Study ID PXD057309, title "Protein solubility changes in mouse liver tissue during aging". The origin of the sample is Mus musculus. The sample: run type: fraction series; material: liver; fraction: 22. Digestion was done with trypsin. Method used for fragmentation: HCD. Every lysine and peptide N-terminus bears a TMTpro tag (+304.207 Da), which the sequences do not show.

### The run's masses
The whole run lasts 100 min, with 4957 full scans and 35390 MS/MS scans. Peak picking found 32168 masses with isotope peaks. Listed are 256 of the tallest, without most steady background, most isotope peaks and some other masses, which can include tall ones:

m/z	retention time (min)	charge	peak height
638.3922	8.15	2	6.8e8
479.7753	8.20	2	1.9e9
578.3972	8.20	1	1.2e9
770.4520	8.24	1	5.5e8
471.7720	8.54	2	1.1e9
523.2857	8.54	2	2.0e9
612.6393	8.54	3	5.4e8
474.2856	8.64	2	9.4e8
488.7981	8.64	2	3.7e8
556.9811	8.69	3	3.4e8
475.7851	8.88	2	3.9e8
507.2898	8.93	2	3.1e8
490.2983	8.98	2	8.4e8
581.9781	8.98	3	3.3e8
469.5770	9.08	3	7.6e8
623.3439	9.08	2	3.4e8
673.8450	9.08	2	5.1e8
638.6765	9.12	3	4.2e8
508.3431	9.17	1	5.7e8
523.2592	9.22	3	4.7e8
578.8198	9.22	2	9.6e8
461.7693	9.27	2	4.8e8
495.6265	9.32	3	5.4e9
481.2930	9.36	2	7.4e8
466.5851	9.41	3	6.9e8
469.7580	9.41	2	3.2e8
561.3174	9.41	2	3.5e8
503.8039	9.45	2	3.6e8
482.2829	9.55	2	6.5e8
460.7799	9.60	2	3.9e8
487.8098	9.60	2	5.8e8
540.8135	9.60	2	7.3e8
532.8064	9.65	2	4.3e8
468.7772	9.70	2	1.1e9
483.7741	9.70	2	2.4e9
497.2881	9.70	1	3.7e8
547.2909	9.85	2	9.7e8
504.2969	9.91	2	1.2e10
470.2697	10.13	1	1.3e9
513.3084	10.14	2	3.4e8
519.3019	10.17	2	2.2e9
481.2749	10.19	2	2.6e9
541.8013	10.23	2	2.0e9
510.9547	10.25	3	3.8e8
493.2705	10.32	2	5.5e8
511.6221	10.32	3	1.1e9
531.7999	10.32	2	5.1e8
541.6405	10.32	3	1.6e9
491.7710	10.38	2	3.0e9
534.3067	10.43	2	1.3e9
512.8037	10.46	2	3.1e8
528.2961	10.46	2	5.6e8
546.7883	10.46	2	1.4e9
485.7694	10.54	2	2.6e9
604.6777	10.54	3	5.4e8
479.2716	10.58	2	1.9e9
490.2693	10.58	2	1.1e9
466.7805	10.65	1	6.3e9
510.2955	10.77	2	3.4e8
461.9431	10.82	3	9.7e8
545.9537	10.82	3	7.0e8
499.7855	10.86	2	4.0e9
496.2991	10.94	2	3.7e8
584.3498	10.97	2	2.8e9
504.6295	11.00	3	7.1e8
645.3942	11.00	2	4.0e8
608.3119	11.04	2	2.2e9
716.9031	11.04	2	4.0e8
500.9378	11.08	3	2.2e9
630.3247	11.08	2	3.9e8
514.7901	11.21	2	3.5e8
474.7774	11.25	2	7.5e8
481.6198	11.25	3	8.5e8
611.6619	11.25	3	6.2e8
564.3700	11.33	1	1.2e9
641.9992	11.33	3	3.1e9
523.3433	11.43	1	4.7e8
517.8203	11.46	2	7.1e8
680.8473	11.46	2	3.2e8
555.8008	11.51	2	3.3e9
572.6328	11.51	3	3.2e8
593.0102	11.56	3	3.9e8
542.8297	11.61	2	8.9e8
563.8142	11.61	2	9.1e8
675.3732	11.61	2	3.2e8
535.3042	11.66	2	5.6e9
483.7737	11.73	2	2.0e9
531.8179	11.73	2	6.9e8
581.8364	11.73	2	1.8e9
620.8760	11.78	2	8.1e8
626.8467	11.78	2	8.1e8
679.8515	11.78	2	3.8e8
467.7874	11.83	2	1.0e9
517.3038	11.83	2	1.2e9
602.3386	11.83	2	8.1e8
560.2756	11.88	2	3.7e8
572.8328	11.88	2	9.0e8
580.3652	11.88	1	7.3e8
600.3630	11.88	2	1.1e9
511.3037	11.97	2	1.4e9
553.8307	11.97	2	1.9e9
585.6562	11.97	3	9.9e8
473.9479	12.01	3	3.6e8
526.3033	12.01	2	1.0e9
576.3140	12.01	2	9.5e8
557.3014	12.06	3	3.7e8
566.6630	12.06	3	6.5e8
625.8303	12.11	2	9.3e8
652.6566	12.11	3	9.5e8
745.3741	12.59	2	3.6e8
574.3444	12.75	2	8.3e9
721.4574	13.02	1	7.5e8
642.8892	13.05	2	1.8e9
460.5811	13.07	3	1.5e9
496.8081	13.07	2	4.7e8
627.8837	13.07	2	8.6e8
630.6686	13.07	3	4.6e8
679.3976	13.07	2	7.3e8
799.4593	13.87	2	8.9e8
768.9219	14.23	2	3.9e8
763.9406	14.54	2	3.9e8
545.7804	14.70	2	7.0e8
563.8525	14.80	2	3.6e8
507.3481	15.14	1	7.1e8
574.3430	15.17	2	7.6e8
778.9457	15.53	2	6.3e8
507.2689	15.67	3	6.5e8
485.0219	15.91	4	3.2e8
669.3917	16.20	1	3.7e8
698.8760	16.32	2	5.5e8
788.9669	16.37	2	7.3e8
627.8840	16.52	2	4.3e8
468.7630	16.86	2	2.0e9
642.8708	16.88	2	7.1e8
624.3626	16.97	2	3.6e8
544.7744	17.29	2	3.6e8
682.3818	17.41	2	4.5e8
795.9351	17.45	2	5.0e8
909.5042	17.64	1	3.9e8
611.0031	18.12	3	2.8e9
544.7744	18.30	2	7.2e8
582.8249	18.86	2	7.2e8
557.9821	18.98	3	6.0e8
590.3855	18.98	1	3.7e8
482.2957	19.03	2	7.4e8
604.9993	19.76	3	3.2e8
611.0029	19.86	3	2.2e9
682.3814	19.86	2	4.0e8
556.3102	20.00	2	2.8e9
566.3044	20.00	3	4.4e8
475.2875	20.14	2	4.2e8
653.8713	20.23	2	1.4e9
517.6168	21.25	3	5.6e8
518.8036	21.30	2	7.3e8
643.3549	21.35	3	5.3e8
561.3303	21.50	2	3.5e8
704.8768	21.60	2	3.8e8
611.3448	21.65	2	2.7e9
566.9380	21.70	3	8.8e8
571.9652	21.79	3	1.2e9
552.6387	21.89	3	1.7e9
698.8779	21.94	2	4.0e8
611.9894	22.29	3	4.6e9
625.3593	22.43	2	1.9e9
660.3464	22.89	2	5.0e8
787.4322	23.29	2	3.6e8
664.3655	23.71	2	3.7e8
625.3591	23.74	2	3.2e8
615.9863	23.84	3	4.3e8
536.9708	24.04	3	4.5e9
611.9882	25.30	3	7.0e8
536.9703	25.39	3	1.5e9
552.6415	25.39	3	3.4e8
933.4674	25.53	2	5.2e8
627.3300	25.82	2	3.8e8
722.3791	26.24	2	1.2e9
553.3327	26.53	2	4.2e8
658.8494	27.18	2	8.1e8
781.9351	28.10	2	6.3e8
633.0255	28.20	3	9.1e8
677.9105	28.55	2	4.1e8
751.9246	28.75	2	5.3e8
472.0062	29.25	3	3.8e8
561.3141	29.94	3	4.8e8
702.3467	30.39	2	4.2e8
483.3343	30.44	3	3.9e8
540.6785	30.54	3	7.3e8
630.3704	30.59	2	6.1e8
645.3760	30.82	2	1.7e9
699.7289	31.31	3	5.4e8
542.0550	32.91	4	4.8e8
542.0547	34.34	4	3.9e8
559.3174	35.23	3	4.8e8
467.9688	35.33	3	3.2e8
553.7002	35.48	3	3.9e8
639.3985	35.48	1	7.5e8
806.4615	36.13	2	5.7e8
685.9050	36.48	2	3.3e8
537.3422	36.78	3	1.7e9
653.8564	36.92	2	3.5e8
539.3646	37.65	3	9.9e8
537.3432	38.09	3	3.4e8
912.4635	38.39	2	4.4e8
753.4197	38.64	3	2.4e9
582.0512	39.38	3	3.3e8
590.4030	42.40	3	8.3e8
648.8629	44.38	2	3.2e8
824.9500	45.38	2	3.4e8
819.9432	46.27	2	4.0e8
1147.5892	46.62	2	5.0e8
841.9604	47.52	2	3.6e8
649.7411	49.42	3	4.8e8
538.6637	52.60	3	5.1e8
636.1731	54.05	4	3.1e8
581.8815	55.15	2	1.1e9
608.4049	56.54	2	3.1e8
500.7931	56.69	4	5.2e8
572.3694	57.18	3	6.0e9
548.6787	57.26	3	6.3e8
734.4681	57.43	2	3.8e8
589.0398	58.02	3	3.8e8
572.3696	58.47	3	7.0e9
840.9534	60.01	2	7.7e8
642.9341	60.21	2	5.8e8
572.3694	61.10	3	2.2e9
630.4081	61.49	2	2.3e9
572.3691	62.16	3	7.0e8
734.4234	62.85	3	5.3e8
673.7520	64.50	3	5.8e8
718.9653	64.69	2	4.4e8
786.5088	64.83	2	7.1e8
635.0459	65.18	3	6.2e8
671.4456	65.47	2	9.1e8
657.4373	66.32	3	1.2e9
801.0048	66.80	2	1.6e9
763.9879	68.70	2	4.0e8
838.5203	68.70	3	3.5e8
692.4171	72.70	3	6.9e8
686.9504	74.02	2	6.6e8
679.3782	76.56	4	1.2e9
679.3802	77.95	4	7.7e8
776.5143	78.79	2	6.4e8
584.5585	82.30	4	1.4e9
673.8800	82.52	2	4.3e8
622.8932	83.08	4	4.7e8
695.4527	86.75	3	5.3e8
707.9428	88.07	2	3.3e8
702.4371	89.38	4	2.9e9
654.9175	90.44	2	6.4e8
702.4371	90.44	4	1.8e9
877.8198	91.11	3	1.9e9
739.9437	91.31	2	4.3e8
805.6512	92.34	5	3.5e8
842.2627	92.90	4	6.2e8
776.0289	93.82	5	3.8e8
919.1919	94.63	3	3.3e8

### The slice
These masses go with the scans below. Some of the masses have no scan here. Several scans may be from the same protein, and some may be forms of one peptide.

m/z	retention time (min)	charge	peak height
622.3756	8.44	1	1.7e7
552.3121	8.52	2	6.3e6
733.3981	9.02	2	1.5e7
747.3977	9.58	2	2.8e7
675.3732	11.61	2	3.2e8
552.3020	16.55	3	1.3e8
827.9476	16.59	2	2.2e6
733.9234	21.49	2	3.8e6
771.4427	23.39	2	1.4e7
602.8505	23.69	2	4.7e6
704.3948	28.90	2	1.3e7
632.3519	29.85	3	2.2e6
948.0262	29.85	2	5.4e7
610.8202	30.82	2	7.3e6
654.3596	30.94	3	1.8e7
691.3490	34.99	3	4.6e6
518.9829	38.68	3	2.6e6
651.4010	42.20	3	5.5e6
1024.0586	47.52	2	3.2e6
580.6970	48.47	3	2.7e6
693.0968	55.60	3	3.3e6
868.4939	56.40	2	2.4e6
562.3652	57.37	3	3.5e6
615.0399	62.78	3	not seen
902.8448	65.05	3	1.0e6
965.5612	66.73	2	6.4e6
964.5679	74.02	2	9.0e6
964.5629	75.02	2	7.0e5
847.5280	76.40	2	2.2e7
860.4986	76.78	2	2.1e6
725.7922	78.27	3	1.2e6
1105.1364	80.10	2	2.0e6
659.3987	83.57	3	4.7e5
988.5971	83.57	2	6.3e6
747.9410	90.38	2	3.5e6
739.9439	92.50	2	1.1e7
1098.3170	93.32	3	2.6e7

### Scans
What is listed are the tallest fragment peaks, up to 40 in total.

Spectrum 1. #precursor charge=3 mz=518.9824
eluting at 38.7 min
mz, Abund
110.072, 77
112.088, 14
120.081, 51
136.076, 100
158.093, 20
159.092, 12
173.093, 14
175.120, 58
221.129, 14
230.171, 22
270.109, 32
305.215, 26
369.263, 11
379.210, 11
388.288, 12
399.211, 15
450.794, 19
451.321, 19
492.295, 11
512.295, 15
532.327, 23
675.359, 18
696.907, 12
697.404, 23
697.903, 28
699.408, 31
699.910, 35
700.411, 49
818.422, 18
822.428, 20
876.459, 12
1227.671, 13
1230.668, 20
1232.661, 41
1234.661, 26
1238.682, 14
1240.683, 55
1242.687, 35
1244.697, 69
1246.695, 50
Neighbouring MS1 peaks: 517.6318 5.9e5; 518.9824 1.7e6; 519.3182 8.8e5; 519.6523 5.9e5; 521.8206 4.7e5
Best hit: KYYLFGR (secure, 99%)
Source protein: Nuclear inhibitor of protein phosphatase 1 (Ppp1r8, Q8R3G1)
Peak labels:
imm. Y	136.076
y1	175.120
imm. F	120.081
tag ion	305.215
b3 2+	532.327
y1-NH3	158.093
b2 2+	450.794
y6	818.422
imm. R-NH3	112.088
y3	379.210
y4	492.295
b1 2+	369.263

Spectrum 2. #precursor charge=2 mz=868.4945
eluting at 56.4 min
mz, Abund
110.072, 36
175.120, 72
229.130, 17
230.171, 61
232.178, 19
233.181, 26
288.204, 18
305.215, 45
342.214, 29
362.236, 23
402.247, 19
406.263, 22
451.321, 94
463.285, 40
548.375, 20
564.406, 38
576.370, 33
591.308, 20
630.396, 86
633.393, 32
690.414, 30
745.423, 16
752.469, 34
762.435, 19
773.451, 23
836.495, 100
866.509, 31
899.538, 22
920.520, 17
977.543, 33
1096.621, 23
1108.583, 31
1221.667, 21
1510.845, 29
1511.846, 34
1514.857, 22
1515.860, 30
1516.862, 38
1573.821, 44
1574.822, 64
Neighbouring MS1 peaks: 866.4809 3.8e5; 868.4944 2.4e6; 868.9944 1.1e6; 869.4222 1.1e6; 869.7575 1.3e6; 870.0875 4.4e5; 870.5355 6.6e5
Best hit: GTLGGM[+15.9949]FGMLK (secure, 99%)
Source protein: Signal recognition particle receptor subunit alpha (Srpra, Q9DBG7)
Peak labels:
p-CH4SO 2+	836.495
y1	451.321
tag ion	305.215
b2	463.285
y2	564.406
y4	752.469
b3	576.370
b8-CH4SO	977.543
b4	633.393
b9-CH4SO	1108.583
b5	690.414
b1	362.236
b6-CH4SO	773.451
y8-CH4SO	1096.621
y5	899.538
b10-CH4SO	1221.667
a3	548.375
b7-CH4SO	920.520

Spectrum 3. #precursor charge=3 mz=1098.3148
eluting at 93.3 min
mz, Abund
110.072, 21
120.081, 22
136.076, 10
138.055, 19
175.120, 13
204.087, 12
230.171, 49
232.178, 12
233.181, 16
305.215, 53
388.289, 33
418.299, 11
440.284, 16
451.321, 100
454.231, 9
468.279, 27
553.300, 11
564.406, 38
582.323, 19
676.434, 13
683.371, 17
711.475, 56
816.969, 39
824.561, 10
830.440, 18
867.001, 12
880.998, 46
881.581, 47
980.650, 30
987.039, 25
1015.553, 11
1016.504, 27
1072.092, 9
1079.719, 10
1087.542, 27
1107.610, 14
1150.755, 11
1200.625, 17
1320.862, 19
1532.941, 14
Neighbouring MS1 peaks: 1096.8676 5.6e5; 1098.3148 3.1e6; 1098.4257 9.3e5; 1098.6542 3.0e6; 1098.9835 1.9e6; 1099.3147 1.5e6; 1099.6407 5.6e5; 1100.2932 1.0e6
Best hit: YNTFGEALKQPDGIAVVGIFLK (secure, 99%)
Source protein: Carbonic anhydrase 3 (Ca3, P16015)
Peak labels:
y1	451.321
y3	711.475
tag ion	305.215
y5	881.581
b10 2+	880.998
b9 2+	816.969
y2	564.406
y6	980.650
b6	1016.504
b1	468.279
b7	1087.542
b12 2+	987.039
imm. F	120.081
y10	1320.862
b2	582.323
b4	830.440
b3	683.371
b8	1200.625
a1	440.284
y12	1532.941
b15 2+	1107.610
int(PDGIAV)	553.300
y8	1150.755
b13 2+	1015.553
y4	824.561
imm. Y	136.076
y7	1079.719
b14 2+	1072.092
int(PDGIA)	454.231

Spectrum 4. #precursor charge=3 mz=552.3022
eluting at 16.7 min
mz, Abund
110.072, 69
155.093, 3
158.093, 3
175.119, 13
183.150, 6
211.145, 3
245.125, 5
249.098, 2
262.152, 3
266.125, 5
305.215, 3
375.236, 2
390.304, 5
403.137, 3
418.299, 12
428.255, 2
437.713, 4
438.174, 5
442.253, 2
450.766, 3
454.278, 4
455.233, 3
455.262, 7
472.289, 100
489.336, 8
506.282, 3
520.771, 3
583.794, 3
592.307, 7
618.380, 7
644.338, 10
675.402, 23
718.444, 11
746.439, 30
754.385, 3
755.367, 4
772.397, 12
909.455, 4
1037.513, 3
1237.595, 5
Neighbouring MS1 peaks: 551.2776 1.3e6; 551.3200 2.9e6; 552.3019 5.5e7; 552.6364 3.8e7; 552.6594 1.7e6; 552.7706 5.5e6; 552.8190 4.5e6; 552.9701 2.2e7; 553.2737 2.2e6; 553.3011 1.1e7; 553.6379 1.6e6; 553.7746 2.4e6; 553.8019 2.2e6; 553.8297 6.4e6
Best hit: IAEGAHQGDPLSR (secure, 99%)
Source protein: N-acetyl-D-glucosamine kinase (Nagk, Q9QZ08)
Peak labels:
y4	472.289
imm. H	110.072
b5	746.439
b4	675.402
y1	175.119
y7	772.397
b1	418.299
a5	718.444
y6	644.338
b2	489.336
b9 2+	592.307
y4-NH3	455.262
b3	618.380
int(PL-CO)	183.150
y12	1237.595
int(HQ)	266.125
int(HQGD)	438.174
a1	390.304
y2-NH3	245.125
y4-H2O	454.278
y7-NH3	755.367
y8	909.455
tag ion	305.215
y8 2+	455.233
y1-NH3	158.093
b7 2+	506.282
y10	1037.513
int(PL)	211.145
y7-H2O	754.385
y2	262.152
b9-NH3 2+	583.794
b6 2+	442.253
y3	375.236

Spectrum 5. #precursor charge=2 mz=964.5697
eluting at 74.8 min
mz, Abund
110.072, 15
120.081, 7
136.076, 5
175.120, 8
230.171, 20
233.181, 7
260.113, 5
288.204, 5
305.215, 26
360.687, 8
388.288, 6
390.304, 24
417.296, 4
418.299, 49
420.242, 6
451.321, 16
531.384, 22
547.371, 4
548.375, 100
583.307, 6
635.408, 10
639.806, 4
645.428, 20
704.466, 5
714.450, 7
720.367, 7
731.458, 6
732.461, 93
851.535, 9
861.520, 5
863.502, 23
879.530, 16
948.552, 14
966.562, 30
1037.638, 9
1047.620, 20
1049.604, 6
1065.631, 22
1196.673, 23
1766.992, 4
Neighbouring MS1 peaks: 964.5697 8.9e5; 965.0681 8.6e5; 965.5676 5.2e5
Best hit: ILNSFSVMPSPK (secure, 99%)
Source protein: Tubulin beta-1 chain (Tubb1, A2AQ07)
Peak labels:
y2	548.375
b4	732.461
b1	418.299
b6	966.562
tag ion	305.215
a1	390.304
b8	1196.673
y5	863.502
b2	531.384
b7	1065.631
b3	645.428
b7-H2O	1047.620
y1	451.321
b5	879.530
b6-H2O	948.552
y3	635.408
a5	851.535
a7	1037.638
b4-H2O	714.450
imm. F	120.081
y7	1049.604
a4	704.466
b5-H2O	861.520

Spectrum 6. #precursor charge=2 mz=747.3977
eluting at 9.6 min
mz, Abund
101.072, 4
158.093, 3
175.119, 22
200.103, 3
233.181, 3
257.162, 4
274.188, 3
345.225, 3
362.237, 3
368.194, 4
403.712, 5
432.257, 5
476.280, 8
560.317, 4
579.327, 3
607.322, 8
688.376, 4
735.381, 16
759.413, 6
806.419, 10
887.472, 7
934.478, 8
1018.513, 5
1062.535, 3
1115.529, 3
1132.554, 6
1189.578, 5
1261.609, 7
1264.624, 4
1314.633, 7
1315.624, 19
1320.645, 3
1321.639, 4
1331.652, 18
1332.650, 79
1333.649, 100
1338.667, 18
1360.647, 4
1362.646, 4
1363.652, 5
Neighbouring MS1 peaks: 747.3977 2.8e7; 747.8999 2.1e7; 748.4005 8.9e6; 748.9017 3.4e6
Best hit: GNMQAQQSAVR (secure, 99%)
Source protein: Suppressor of SWI4 1 homolog (Ppan, Q91YU8)
Peak labels:
y1	175.119
b4	735.381
b5	806.419
b2	476.280
b3	607.322
b6	934.478
y8	887.472
y7	759.413
y10	1132.554
y9	1018.513
y4	432.257
y2-NH3	257.162
imm. Q	101.072
y6	688.376
y5	560.317
y3	345.225
b7	1062.535
a3	579.327
y1-NH3	158.093
b1	362.237
y10-NH3	1115.529
y2	274.188

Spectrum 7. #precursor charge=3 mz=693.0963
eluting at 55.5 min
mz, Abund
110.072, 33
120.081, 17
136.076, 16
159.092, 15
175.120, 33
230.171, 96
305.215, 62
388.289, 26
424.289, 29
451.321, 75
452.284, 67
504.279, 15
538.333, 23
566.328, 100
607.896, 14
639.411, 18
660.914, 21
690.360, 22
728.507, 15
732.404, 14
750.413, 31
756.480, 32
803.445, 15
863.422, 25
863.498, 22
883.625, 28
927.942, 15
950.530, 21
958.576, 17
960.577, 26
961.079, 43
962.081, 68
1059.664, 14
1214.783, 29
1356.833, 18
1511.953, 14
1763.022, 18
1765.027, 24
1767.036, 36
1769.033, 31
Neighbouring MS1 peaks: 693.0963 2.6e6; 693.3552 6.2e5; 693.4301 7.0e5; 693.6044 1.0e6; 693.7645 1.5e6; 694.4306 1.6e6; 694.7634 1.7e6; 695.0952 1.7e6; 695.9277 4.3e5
Best hit: FNPSISMIKK (secure, 99%)
Source protein: Cullin-2 (Cul2, Q9D4H8)
Peak labels:
b2	566.328
y1	451.321
b1	452.284
tag ion	305.215
y8 2+	756.480
b4	750.413
a1	424.289
y5	1214.783
y2	883.625
a2	538.333
b5	863.498
b6	950.530
imm. F	120.081
b4-H2O	732.404
y8	1511.953
y5 2+	607.896

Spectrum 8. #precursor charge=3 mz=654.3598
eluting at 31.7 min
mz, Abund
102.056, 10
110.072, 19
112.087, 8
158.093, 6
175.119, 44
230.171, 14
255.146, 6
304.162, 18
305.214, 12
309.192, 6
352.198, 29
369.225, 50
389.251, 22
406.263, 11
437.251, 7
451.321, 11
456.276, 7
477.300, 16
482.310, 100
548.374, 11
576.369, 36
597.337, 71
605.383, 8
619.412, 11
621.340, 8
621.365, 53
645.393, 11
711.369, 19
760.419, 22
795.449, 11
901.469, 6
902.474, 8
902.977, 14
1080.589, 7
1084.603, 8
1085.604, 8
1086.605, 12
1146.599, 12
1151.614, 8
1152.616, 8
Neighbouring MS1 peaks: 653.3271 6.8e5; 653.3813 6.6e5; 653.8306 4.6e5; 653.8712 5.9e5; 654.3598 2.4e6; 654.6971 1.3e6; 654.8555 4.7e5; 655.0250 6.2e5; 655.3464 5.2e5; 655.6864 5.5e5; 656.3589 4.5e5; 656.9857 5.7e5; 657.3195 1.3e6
Best hit: VAESTEEVSSLRPPR (uncertain, 60%)
Source protein: Intermembrane lipid transfer protein VPS13C (Vps13c, Q8BX70), if the peptide is right
Peak labels:
y3	369.225
y1	175.119
a3	576.369
y3-NH3	352.198
tag ion	305.214
y7-NH3	795.449
imm. E	102.056
y10-NH3	1152.616
imm. R-NH3	112.087
y10-H2O	1151.614
y8 2+	456.276
y2-NH3	255.146
y1-NH3	158.093

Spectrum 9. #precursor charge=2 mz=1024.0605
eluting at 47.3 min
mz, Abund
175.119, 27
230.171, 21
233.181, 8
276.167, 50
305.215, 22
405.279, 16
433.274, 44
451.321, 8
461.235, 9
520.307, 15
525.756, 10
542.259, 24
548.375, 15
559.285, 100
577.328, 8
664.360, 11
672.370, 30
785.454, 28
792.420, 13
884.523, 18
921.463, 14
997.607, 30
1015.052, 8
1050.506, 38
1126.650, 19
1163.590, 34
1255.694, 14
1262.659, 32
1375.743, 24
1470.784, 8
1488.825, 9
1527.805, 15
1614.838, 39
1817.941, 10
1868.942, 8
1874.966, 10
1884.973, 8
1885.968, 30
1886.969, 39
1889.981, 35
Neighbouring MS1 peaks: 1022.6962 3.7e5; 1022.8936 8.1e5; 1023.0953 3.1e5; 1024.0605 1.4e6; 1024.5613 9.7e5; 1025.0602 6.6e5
Best hit: QSGSQEELVLLPGETR (secure, 99%)
Source protein: Intermembrane lipid transfer protein VPS13C (Vps13c, Q8BX70)
Peak labels:
y5	559.285
y2	276.167
b1	433.274
y15	1614.838
b7	1050.506
b8	1163.590
b9	1262.659
y9	997.607
y6	672.370
y7	785.454
y1	175.119
b10	1375.743
y5-NH3	542.259
tag ion	305.215
y10	1126.650
y8	884.523
a1	405.279
b2	520.307
y14	1527.805
b6	921.463
y11	1255.694
b5	792.420
b4	664.360
b11	1488.825
p-H2O 2+	1015.052
b3	577.328
y13	1470.784

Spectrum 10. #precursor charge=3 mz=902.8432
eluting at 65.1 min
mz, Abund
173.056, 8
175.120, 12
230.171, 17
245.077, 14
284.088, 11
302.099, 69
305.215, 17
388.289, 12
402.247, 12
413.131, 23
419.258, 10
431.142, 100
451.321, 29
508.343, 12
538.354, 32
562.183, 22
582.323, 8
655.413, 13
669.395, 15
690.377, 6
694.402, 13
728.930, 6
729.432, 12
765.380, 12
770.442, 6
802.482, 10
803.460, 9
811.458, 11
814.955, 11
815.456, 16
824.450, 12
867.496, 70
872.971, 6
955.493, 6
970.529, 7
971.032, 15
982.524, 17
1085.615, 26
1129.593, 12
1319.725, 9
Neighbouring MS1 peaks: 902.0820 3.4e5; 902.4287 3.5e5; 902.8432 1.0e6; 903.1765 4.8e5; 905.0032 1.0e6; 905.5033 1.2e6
Best hit: NYIEMKPHPWFFGK (secure, 99%)
Source protein: Growth factor receptor-bound protein 2 (Grb2, Q60631)
Peak labels:
y1	451.321
y6	1085.615
tag ion	305.215
b6 2+	694.402
y3	655.413
y2	508.343
b4	824.450
b8 2+	811.458
y4	802.482
b1	419.258
y8	1319.725
b2	582.323
b5	955.493

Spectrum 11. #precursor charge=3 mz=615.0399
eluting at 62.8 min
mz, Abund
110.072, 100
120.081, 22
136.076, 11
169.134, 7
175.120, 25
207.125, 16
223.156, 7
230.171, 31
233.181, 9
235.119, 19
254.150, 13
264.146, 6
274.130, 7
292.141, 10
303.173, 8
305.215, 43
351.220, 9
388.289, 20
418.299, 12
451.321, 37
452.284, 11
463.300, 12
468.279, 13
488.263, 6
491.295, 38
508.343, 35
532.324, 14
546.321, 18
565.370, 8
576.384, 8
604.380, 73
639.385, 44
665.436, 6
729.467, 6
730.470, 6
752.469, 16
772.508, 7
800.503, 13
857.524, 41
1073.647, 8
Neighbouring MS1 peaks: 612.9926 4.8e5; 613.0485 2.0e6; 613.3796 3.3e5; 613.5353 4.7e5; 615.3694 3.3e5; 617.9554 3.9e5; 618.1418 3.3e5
Best hit: WLPVGPHIMGK (secure, 99%)
Source protein: Thiol S-methyltransferase TMT1B (Tmt1b, Q9DD20)
Peak labels:
imm. H	110.072
b2	604.380
y3	639.385
tag ion	305.215
b5	857.524
b1	491.295
y1	451.321
y2	508.343
int(PH)	235.119
b7 2+	546.321
y4	752.469
int(PH-CO)	207.125
int(PVG)	254.150
b4	800.503
a1	463.300
int(GPH)	292.141
a2	576.384
a4	772.508
int(PVGPH)	488.263

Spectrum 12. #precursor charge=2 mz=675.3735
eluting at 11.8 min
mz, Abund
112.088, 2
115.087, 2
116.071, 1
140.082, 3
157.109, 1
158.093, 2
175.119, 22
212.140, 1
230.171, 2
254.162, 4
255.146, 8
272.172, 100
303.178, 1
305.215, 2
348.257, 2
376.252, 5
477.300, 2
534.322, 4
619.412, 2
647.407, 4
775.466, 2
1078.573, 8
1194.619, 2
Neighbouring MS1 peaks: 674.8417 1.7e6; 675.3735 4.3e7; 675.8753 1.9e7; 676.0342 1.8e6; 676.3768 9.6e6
Best hit: ATGLQTSDPR (secure, 99%)
Source protein: Glutaminase liver isoform, mitochondrial (Gls2, Q571F8)
Peak labels:
y2	272.172
y1	175.119
y2-NH3	255.146
b8	1078.573
b1	376.252
b4	647.407
y2-H2O	254.162
b3	534.322
b5	775.466
y1-NH3	158.093
b2	477.300
a4	619.412
a1	348.257
tag ion	305.215
imm. R-NH3	112.088
y1-H2O	157.109

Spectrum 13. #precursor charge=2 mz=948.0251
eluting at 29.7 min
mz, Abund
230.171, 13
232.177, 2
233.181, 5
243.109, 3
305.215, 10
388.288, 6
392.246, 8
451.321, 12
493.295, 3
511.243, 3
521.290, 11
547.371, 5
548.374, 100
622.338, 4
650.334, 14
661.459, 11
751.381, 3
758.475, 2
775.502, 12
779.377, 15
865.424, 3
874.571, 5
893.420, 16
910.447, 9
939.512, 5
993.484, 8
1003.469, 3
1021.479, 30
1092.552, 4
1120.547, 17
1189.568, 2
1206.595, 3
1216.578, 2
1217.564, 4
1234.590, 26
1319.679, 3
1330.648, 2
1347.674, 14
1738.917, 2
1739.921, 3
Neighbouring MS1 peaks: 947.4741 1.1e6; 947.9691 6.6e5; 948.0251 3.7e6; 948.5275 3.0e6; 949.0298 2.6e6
Best hit: SEEENQVNLPK (secure, 99%)
Source protein: GTP cyclohydrolase 1 (Gch1, Q05915)
Peak labels:
y2	548.374
b6	1021.479
b8	1234.590
b7	1120.547
b5	893.420
b4	779.377
b3	650.334
b9	1347.674
y1	451.321
y4	775.502
y3	661.459
b2	521.290
tag ion	305.215
b1	392.246
a6	993.484
y5	874.571
p-NH3 2+	939.512
b8-NH3	1217.564
a7	1092.552
a3	622.338
a8	1206.595
a4	751.381
a2	493.295
a9	1319.679
a5	865.424
b6-H2O	1003.469
int(NQ)	243.109
b9-NH3	1330.648
b8-H2O	1216.578
y4-NH3	758.475

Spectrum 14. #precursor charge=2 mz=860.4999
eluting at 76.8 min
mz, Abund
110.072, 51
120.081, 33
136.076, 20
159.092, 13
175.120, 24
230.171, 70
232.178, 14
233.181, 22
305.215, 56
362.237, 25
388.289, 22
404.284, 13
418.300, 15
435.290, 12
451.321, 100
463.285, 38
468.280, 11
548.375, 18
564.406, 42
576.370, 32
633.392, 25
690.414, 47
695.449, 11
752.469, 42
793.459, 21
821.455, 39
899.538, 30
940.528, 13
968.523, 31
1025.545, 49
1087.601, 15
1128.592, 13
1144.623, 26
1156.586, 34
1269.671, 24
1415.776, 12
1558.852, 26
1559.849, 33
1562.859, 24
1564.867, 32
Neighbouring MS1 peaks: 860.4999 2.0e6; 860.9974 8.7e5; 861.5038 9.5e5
Against scan 2, the neutral mass is about 15.99 Da lighter. Recurring here: that scan's b2, b3, b4, b5, y1, y2, y4 and y5.
Best hit: GTLGGMFGMLK (secure, 99%)
Source protein: Signal recognition particle receptor subunit alpha (Srpra, Q9DBG7)
Peak labels:
y1	451.321
tag ion	305.215
b8	1025.545
b5	690.414
y4	752.469
y2	564.406
b6	821.455
b2	463.285
b9	1156.586
imm. F	120.081
b3	576.370
b7	968.523
y5	899.538
y8	1144.623
b1	362.237
b4	633.392
b10	1269.671
a6	793.459
a3	548.375
y7	1087.601
a7	940.528
a9	1128.592
a2	435.290
y3	695.449

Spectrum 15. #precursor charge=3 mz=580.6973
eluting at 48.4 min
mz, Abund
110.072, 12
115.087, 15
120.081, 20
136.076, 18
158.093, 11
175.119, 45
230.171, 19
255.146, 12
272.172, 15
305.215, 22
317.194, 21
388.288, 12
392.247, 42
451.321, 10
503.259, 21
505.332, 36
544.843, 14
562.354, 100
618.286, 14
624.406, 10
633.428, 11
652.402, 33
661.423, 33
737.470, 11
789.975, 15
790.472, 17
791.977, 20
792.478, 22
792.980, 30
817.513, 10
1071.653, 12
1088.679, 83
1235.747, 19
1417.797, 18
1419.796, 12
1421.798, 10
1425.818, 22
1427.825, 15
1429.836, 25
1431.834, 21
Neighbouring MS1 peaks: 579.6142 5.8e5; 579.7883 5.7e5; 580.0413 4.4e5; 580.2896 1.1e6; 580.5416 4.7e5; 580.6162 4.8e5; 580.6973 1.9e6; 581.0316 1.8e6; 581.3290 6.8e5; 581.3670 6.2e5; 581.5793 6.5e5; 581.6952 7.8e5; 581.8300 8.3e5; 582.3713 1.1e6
Best hit: SLFPSSLKPR (secure, 99%)
Source protein: Ribosomal protein S6 kinase delta-1 (Rps6kc1, Q8BLK9)
Peak labels:
y7	1088.679
y1	175.119
b1	392.247
b2	505.332
b3	652.402
tag ion	305.215
imm. F	120.081
y8	1235.747
y2	272.172
y7 2+	544.843
y2-NH3	255.146
y7-NH3	1071.653
int(SLK)	633.428
y1-NH3	158.093
a3	624.406
int(PSSLK)	817.513

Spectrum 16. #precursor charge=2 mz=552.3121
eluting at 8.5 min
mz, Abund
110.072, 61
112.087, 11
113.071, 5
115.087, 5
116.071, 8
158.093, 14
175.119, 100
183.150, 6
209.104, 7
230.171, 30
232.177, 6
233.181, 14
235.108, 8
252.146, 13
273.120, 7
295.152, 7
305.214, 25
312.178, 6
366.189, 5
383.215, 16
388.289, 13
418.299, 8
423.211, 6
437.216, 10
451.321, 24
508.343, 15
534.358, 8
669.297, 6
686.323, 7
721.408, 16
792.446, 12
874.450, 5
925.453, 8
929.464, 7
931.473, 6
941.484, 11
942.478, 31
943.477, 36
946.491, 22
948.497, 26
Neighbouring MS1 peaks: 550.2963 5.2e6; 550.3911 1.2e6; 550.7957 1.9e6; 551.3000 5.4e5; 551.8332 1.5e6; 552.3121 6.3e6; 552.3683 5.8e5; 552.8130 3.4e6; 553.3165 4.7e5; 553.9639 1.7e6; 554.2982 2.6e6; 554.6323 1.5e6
Best hit: ISSEAHR (probable, 95%)
Source protein: Xaa-Pro dipeptidase (Pepd, Q11136)
Peak labels:
y1	175.119
imm. H	110.072
tag ion	305.214
b4	721.408
y3	383.215
y1-NH3	158.093
b5	792.446
imm. R-NH3	112.087
b1	418.299
int(AH)	209.104
y6	686.323
y2-NH3	295.152
y2	312.178
y6-NH3	669.297
y3-NH3	366.189

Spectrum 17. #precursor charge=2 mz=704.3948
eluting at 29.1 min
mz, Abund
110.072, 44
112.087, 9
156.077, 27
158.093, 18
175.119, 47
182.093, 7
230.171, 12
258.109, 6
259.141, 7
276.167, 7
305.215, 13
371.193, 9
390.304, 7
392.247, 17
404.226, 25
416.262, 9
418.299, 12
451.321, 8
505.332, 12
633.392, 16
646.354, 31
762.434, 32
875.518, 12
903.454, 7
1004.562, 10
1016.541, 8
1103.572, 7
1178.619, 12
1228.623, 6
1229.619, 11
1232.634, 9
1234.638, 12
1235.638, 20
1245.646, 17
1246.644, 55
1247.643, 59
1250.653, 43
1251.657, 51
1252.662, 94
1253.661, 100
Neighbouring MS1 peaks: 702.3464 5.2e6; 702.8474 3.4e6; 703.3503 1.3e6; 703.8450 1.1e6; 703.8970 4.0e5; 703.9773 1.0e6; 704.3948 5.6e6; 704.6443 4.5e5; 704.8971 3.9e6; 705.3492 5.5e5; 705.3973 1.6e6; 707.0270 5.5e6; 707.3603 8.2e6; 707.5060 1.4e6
Best hit: SLQELEQTR (secure, 99%)
Source protein: Required for excision 1-B domain-containing protein (Rex1bd, Q9CYZ6)
Peak labels:
y1	175.119
b4	762.434
y5	646.354
y3	404.226
y1-NH3	158.093
b1	392.247
b3	633.392
tag ion	305.215
b5	875.518
b2	505.332
b6	1004.562
int(LQE)	371.193
imm. R-NH3	112.087
y8	1016.541
y7	903.454
y2	276.167
y2-NH3	259.141

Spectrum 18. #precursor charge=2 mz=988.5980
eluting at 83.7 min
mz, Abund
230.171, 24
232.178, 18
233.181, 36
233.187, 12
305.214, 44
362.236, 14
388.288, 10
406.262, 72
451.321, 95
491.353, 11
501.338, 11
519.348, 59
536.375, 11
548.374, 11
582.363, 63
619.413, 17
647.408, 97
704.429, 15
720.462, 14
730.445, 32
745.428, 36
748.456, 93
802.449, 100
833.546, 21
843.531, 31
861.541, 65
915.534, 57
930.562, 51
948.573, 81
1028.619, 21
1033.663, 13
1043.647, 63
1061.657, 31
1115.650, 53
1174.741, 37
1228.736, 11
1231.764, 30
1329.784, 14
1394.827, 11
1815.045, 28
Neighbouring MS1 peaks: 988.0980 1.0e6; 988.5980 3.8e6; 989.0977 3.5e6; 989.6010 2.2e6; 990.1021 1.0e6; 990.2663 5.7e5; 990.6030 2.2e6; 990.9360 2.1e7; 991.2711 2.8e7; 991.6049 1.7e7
Best hit: TLQTISLLGYMK (secure, 99%)
Source protein: SWI/SNF-related matrix-associated actin-dependent regulator of chromatin subfamily A member 5 (Smarca5, Q91ZW3)
Peak labels:
y4	802.449
b3	647.408
y1	451.321
b4	748.456
b6	948.573
b1	406.262
b5	861.541
b7-H2O	1043.647
y2	582.363
b2	519.348
y5	915.534
y7	1115.650
b6-H2O	930.562
tag ion	305.214
b8	1174.741
y3	745.428
b4-H2O	730.445
b7	1061.657
b5-H2O	843.531
b9	1231.764
y6	1028.619
a5	833.546
a3	619.413
y9	1329.784
a4	720.462
a7	1033.663
b2-H2O	501.338
a2	491.353
y8	1228.736
b10	1394.827

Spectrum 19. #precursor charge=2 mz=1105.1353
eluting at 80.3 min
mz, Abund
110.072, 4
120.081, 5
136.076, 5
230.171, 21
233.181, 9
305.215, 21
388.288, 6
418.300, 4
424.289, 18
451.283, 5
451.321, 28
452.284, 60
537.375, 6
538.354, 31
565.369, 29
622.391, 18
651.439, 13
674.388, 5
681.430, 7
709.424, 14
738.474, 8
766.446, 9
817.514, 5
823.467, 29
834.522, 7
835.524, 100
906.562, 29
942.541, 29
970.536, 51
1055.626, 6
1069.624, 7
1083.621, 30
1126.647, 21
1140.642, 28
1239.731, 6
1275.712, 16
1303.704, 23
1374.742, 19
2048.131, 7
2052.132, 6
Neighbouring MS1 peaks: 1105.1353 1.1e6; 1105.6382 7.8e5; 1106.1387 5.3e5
Best hit: FLGSGGFIGYAPSLSK (secure, 99%)
Source protein: Procollagen-lysine,2-oxoglutarate 5-dioxygenase 1 (Plod1, Q9R0E2)
Peak labels:
y5	835.524
b1	452.284
b7	970.536
y2	538.354
b8	1083.621
a7	942.541
b6	823.467
b2	565.369
y6	906.562
y1	451.321
b9	1140.642
b10	1303.704
y8	1126.647
tag ion	305.215
b11	1374.742
a1	424.289
b3	622.391
a10	1275.712
b4	709.424
y3	651.439
b5	766.446
y4	738.474
y7	1069.624
a4	681.430
a8	1055.626
a2	537.375
y9	1239.731
imm. Y	136.076
y5-H2O	817.514
imm. F	120.081

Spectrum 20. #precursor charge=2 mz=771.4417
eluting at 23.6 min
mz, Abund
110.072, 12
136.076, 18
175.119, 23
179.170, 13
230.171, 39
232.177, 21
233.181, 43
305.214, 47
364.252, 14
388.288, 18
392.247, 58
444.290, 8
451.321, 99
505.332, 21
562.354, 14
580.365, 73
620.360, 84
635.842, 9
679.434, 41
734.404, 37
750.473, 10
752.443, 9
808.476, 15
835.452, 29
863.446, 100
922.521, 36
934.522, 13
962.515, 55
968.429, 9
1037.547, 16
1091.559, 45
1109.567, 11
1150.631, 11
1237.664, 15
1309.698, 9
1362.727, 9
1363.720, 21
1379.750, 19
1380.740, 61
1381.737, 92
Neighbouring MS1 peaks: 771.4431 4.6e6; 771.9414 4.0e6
Best hit: SLDNEVEK (secure, 99%)
Source protein: Nostrin (Nostrin, Q6WKZ7)
Peak labels:
b5	863.446
y1	451.321
b3	620.360
y2	580.365
b1	392.247
b6	962.515
tag ion	305.214
b7	1091.559
y3	679.434
b4	734.404
y5	922.521
a5	835.452
b2	505.332
y6	1037.547
y4	808.476
a1	364.252
y2-H2O	562.354
a6	934.522
y7	1150.631

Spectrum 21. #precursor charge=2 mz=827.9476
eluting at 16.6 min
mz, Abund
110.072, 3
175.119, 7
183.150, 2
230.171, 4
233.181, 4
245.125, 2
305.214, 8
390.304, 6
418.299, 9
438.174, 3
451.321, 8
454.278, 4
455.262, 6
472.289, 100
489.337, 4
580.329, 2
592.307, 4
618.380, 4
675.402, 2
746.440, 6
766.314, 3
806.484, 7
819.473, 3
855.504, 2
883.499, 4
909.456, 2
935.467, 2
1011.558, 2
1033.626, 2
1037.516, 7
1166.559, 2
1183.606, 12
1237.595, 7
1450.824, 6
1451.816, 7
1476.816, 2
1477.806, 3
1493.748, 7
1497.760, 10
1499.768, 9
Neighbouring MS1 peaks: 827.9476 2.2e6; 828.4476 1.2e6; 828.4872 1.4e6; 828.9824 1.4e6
The same neutral mass as scan 4, in a different charge state and at about the same time. Recurring here: scan 4's b4, b5, b9 2+, y1, y4, y8, y10 and y12.
Best hit: IAEGAHQGDPLSR (secure, 99%)
Source protein: N-acetyl-D-glucosamine kinase (Nagk, Q9QZ08)
Peak labels:
y4	472.289
b9	1183.606
b1	418.299
tag ion	305.214
y1	175.119
y12	1237.595
y10	1037.516
b5	746.440
y4-NH3	455.262
a1	390.304
b3	618.380
b9 2+	592.307
y4-H2O	454.278
b2	489.337
b6	883.499
imm. H	110.072
int(HQGD)	438.174
b4	675.402
y8	909.456
a6	855.504
y2-NH3	245.125
y11	1166.559
b7	1011.558

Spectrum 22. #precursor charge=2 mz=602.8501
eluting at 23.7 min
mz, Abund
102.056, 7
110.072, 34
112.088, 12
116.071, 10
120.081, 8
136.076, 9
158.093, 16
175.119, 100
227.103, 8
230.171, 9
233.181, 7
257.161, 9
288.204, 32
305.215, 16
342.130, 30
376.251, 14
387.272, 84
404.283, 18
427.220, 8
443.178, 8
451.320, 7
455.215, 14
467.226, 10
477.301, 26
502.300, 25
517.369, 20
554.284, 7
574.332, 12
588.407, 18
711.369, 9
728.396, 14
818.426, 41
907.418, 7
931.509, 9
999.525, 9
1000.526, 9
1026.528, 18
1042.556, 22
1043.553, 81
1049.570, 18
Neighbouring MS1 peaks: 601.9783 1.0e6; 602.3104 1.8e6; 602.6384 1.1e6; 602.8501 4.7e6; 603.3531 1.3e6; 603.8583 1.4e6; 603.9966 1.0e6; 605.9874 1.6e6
Best hit: ATPEDLVR (secure, 99%)
Source protein: Spindle and centriole-associated protein 1 (Spice1, Q8C804)
Peak labels:
y1	175.119
y3	387.272
b5	818.426
int(PED)	342.130
b2	477.301
y4	502.300
y1-NH3	158.093
tag ion	305.215
y6	728.396
int(PEDL)	455.215
b1	376.251
imm. R-NH3	112.088
y6-NH3	711.369
b6	931.509
y2-NH3	257.161
int(PE)	227.103
int(TPED)	443.178
int(PEDLV)	554.284
imm. E	102.056

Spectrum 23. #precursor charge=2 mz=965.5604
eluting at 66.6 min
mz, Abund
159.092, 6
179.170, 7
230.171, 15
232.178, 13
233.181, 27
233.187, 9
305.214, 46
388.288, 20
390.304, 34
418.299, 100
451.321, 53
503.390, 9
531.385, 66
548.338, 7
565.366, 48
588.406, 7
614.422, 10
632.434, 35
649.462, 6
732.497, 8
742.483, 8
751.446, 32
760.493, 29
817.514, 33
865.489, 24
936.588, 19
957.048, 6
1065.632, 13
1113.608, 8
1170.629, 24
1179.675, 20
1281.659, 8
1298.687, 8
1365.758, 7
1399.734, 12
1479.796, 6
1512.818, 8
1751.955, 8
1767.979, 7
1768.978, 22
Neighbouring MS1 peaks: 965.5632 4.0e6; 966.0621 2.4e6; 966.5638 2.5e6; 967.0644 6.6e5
Best hit: LLTQGFTNWNK (secure, 99%)
Source protein: SWI/SNF-related matrix-associated actin-dependent regulator of chromatin subfamily A member 5 (Smarca5, Q91ZW3)
Peak labels:
b1	418.299
b2	531.385
y1	451.321
y2	565.366
tag ion	305.214
b3	632.434
a1	390.304
b5	817.514
y3	751.446
b4	760.493
y4	865.489
y7	1170.629
b8	1179.675
b7	1065.632
y9	1399.734
b3-H2O	614.422
a2	503.390
y10	1512.818
y8-NH3	1281.659
a4	732.497
y6	1113.608
y8	1298.687
b4-H2O	742.483
b9	1365.758
y2-NH3	548.338
p-NH3 2+	957.048
b10	1479.796
imm. W	159.092

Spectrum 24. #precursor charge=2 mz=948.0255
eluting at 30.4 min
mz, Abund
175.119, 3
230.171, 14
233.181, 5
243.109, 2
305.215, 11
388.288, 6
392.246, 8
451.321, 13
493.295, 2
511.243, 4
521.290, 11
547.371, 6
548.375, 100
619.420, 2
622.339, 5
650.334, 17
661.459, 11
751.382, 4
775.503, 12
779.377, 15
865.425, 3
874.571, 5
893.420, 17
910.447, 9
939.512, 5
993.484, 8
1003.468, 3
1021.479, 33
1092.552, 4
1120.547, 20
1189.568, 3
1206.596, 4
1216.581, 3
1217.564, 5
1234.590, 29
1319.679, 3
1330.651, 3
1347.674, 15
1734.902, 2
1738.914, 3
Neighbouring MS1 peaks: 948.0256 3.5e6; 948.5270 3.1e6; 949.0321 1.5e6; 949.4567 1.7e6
Same precursor as scan 13. Recurring here: that scan's b7, b8, b9, y1, y2, y3, y4 and y5.
Best hit: SEEENQVNLPK (secure, 99%)
Source protein: GTP cyclohydrolase 1 (Gch1, Q05915)
Peak labels:
y2	548.375
b6	1021.479
b8	1234.590
b7	1120.547
b5	893.420
b3	650.334
b4	779.377
b9	1347.674
y1	451.321
y4	775.503
tag ion	305.215
y3	661.459
b2	521.290
b1	392.246
a6	993.484
y5	874.571
p-NH3 2+	939.512
b8-NH3	1217.564
a3	622.339
a4	751.382
a8	1206.596
a7	1092.552
b9-NH3	1330.651
a9	1319.679
a5	865.425
b6-H2O	1003.468
b8-H2O	1216.581
a2	493.295
int(NQ)	243.109

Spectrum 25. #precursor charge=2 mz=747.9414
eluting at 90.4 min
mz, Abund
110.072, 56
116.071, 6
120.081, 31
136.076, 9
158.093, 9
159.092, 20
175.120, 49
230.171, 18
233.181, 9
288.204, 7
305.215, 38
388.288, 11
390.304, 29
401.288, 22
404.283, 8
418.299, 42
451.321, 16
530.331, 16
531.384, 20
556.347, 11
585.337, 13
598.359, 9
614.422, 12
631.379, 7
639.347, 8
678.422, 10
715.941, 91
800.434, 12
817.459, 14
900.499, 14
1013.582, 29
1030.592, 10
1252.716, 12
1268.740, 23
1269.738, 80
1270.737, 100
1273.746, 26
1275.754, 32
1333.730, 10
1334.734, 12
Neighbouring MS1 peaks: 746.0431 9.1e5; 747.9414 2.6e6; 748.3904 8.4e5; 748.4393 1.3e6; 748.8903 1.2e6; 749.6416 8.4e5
Best hit: ILM[+15.9949]WTELIR (secure, 99%)
Source protein: NADH dehydrogenase [ubiquinone] iron-sulfur protein 8, mitochondrial (Ndufs8, Q8K3J1)
Peak labels:
p-CH4SO 2+	715.941
y1	175.120
b1	418.299
tag ion	305.215
a1	390.304
y8-CH4SO	1013.582
y3	401.288
imm. W	159.092
b2	531.384
y4	530.331
y6	817.459
y7-CH4SO	900.499
b3-CH4SO	614.422
y6-NH3	800.434
b6-CH4SO	1030.592
b3	678.422
y1-NH3	158.093
y5	631.379
y2	288.204

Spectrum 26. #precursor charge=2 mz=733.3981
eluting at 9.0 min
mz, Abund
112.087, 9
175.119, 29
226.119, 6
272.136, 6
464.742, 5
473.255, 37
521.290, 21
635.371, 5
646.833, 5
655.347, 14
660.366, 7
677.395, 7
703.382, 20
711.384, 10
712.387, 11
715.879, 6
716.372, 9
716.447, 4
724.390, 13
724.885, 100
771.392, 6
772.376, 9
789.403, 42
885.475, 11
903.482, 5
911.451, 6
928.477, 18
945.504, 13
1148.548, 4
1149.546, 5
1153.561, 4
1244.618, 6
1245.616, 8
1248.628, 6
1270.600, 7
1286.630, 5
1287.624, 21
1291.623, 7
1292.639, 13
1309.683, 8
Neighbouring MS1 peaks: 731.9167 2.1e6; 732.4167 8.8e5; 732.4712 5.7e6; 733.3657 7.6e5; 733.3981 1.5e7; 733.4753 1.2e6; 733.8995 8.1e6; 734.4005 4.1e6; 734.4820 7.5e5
Best hit: TDRPQFQNR (probable, 90%)
Source protein: Heterogeneous nuclear ribonucleoprotein U-like protein 1 (Hnrnpul1, Q8VDM6)
Peak labels:
p-NH3 2+	724.885
y6	789.403
y7 2+	473.255
y1	175.119
b2	521.290
y7-NH3	928.477
p-H2O 2+	724.390
y7	945.504
b5-NH3	885.475
y6-NH3	772.376
imm. R-NH3	112.087
b3	677.395
b3-NH3	660.366
y2-NH3	272.136
int(PQ)	226.119
y7-NH3 2+	464.742

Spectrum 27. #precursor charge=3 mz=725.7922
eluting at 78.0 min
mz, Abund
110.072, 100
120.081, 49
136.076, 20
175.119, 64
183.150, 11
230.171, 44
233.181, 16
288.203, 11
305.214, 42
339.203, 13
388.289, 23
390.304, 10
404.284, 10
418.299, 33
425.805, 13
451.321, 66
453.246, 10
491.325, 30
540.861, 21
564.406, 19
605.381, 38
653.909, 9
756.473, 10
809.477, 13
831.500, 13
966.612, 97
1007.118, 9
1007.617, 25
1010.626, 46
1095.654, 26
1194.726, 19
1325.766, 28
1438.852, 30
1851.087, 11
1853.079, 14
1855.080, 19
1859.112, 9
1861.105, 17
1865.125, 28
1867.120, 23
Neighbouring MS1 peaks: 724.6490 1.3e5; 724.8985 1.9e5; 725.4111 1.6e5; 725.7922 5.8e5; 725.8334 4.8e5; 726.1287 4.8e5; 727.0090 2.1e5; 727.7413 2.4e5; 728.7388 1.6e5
Best hit: KLMVEPLQNILIR (secure, 99%)
Source protein: Cullin-2 (Cul2, Q9D4H8)
Peak labels:
y8	966.612
y1	175.119
tag ion	305.214
b5 2+	605.381
b3 2+	491.325
y12	1438.852
y11	1325.766
y9	1095.654
b4 2+	540.861
y10	1194.726
b2 2+	425.805
b9 2+	831.500
int(PLQ)	339.203
y2	288.203
int(PLQN)	453.246
y6	756.473
b6 2+	653.909

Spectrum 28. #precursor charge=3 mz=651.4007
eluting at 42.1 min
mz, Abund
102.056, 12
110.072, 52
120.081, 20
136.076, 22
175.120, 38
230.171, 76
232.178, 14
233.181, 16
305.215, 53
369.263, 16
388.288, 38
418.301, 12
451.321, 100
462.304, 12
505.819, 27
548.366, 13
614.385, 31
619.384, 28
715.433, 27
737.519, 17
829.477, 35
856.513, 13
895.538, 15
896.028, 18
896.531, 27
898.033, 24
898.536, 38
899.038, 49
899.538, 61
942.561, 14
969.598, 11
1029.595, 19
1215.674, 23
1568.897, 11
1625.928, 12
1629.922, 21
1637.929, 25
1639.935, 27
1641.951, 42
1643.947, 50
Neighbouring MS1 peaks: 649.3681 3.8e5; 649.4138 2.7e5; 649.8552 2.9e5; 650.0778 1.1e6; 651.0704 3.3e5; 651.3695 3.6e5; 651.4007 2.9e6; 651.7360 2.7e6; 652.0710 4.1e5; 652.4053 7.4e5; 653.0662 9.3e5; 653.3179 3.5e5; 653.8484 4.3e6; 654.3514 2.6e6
Best hit: KWSLNTYK (secure, 99%)
Source protein: Arfaptin-1 (Arfip1, G5E8V9)
Peak labels:
y1	451.321
tag ion	305.215
y4	829.477
y2	614.385
b5 2+	619.384
y3	715.433
b3 2+	505.819
y7	1215.674
imm. Y	136.076
y6	1029.595
b1	737.519
b1 2+	369.263
y5	942.561
b2 2+	462.304

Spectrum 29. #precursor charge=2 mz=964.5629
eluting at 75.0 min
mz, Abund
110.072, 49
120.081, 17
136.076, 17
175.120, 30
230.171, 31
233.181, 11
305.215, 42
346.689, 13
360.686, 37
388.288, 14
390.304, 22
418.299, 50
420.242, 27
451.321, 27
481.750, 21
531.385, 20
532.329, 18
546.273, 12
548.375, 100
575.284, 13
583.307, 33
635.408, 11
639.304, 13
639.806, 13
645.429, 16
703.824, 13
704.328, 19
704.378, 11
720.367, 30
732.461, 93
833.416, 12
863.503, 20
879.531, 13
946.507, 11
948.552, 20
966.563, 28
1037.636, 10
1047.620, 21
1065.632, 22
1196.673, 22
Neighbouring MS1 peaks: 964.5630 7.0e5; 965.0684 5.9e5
The same precursor as scan 5 and at about the same time. Shared peaks include that scan's b5, b6, b7, b8, y1, y2, y3 and y5.
Best hit: ILNSFSVMPSPK (secure, 99%)
Source protein: Tubulin beta-1 chain (Tubb1, A2AQ07)
Peak labels:
y2	548.375
b4	732.461
b1	418.299
tag ion	305.215
b6	966.563
y1	451.321
b8	1196.673
b7	1065.632
a1	390.304
b7-H2O	1047.620
b6-H2O	948.552
y5	863.503
b2	531.385
imm. F	120.081
b3	645.429
b5	879.531
y3	635.408
a7	1037.636

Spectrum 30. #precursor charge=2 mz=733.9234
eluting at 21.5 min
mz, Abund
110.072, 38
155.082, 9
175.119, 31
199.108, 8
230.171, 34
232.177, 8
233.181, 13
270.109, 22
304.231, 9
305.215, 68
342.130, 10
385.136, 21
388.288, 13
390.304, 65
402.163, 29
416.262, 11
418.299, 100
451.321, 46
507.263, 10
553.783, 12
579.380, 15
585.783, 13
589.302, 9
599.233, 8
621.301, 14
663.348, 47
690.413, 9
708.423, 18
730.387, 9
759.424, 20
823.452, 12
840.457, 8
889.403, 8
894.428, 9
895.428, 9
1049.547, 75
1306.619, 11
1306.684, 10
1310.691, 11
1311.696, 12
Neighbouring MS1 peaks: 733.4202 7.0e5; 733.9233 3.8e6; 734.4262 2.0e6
Best hit: LPEDDAAK (secure, 98%)
Source protein: Polypeptide N-acetylgalactosaminyltransferase 5 (Galnt5, Q8C102)
Peak labels:
b1	418.299
y7	1049.547
tag ion	305.215
a1	390.304
y1	451.321
b4	759.424
y4	708.423
y5	823.452
int(PED)	342.130
y4-H2O	690.413
int(PEDDAA)	599.233

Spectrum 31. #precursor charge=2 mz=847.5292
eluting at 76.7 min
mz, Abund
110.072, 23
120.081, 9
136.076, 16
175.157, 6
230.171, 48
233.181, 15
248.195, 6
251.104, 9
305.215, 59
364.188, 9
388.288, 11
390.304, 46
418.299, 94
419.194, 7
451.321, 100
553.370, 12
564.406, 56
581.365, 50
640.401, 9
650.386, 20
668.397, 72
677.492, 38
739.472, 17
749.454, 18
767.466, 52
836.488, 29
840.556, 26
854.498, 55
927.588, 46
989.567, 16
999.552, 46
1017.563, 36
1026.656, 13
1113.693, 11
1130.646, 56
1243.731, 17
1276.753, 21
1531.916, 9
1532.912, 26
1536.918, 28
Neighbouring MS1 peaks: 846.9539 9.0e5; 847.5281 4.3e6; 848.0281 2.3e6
Best hit: LYSVSYLLK (secure, 99%)
Source protein: Filamin-A (Flna, Q8BTM8)
Peak labels:
y1	451.321
b1	418.299
b3	668.397
tag ion	305.215
y2	564.406
b7	1130.646
b5	854.498
b4	767.466
b2	581.365
y5	927.588
a1	390.304
b6-H2O	999.552
y3	677.492
b6	1017.563
b5-H2O	836.488
y4	840.556
y8	1276.753
b3-H2O	650.386
b4-H2O	749.454
b8	1243.731
a4	739.472
a6	989.567
imm. Y	136.076
y6	1026.656
a2	553.370
y7	1113.693
int(YS)	251.104
int(SYL)	364.188
a3	640.401

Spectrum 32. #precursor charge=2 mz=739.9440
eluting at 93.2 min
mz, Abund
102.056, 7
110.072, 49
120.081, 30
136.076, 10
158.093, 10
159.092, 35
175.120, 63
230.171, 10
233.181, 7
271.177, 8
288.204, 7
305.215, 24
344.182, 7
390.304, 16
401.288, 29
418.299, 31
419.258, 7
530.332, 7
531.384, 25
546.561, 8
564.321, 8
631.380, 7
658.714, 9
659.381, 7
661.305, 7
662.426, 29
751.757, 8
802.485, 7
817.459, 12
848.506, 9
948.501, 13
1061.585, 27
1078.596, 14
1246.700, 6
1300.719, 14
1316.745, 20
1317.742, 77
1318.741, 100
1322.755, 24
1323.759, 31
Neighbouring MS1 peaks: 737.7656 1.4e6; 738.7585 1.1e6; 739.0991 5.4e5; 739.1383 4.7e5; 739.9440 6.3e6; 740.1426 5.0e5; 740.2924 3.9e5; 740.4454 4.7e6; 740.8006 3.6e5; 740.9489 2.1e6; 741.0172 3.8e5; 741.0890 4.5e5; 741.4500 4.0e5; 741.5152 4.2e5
Against scan 25, this peptide measures about 15.99 Da lighter. The peaks in common include scan 25's b1, b2, y1, y2, y3, y4, y5 and y6. Shifted by that mass: that scan's b3 to 662.426.
Best hit: ILMWTELIR (secure, 99%)
Source protein: NADH dehydrogenase [ubiquinone] iron-sulfur protein 8, mitochondrial (Ndufs8, Q8K3J1)
Peak labels:
y1	175.120
imm. W	159.092
b1	418.299
y3	401.288
b3	662.426
y8	1061.585
b2	531.384
tag ion	305.215
a1	390.304
b6	1078.596
y7	948.501
y6	817.459
y1-NH3	158.093
b4	848.506
y2-NH3	271.177
y5	631.380
int(TEL)	344.182
imm. E	102.056
y2	288.204
y4	530.332

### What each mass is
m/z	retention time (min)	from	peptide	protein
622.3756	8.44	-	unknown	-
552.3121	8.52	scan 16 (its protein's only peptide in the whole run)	ISSEAHR	Pepd (rests on one peptide)
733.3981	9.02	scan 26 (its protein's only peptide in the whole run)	TDRPQFQNR	Hnrnpul1 (rests on one peptide)
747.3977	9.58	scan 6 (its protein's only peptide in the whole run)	GNMQAQQSAVR	Ppan (rests on one peptide)
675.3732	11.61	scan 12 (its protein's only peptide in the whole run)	ATGLQTSDPR	Gls2 (rests on one peptide)
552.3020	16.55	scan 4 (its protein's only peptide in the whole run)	IAEGAHQGDPLSR	Nagk (rests on one peptide)
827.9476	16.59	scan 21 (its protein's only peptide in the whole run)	IAEGAHQGDPLSR	Nagk (rests on one peptide)
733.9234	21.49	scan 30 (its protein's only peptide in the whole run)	LPEDDAAK	Galnt5 (rests on one peptide)
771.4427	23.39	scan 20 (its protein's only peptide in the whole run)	SLDNEVEK	Nostrin (rests on one peptide)
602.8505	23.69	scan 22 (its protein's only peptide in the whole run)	ATPEDLVR	Spice1 (rests on one peptide)
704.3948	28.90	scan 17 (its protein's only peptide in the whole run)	SLQELEQTR	Rex1bd (rests on one peptide)
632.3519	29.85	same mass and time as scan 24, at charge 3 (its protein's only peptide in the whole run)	SEEENQVNLPK	Gch1 (rests on one peptide)
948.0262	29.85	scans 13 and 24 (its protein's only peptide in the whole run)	SEEENQVNLPK	Gch1 (rests on one peptide)
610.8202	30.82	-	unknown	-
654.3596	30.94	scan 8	VAESTEEVSSLRPPR (uncertain)	Vps13c, if the peptide is right
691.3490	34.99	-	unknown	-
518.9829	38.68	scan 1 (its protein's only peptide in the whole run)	KYYLFGR	Ppp1r8 (rests on one peptide)
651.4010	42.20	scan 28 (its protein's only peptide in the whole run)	KWSLNTYK	Arfip1 (rests on one peptide)
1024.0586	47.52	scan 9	QSGSQEELVLLPGETR	Vps13c
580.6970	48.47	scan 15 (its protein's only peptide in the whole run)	SLFPSSLKPR	Rps6kc1 (rests on one peptide)
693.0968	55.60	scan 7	FNPSISMIKK	Cul2
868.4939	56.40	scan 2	GTLGGM[+15.9949]FGMLK	Srpra
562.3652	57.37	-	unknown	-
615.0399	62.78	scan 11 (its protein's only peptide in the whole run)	WLPVGPHIMGK	Tmt1b (rests on one peptide)
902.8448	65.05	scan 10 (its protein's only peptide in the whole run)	NYIEMKPHPWFFGK	Grb2 (rests on one peptide)
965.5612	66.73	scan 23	LLTQGFTNWNK	Smarca5
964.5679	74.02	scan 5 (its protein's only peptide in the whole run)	ILNSFSVMPSPK	Tubb1 (rests on one peptide)
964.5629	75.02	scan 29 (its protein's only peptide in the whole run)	ILNSFSVMPSPK	Tubb1 (rests on one peptide)
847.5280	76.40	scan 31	LYSVSYLLK	Flna
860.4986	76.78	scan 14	GTLGGMFGMLK	Srpra
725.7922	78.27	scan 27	KLMVEPLQNILIR	Cul2
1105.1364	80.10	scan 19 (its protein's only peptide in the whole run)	FLGSGGFIGYAPSLSK	Plod1 (rests on one peptide)
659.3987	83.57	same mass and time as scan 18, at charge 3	TLQTISLLGYMK	Smarca5
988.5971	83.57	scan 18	TLQTISLLGYMK	Smarca5
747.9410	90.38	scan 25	ILM[+15.9949]WTELIR	Ndufs8
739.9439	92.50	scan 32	ILMWTELIR	Ndufs8
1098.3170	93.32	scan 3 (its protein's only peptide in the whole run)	YNTFGEALKQPDGIAVVGIFLK	Ca3 (rests on one peptide)

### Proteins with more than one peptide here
- Scans 7 and 27: 2 peptides of Cullin-2 (Cul2, Q9D4H8). These scans cover residues 149-161 and 711-720 of its 745 residues.
- Scans 18 and 23: 2 peptides of SWI/SNF-related matrix-associated actin-dependent regulator of chromatin subfamily A member 5 (Smarca5, Q91ZW3). These scans cover residues 211-222 and 836-846 of its 1051 residues.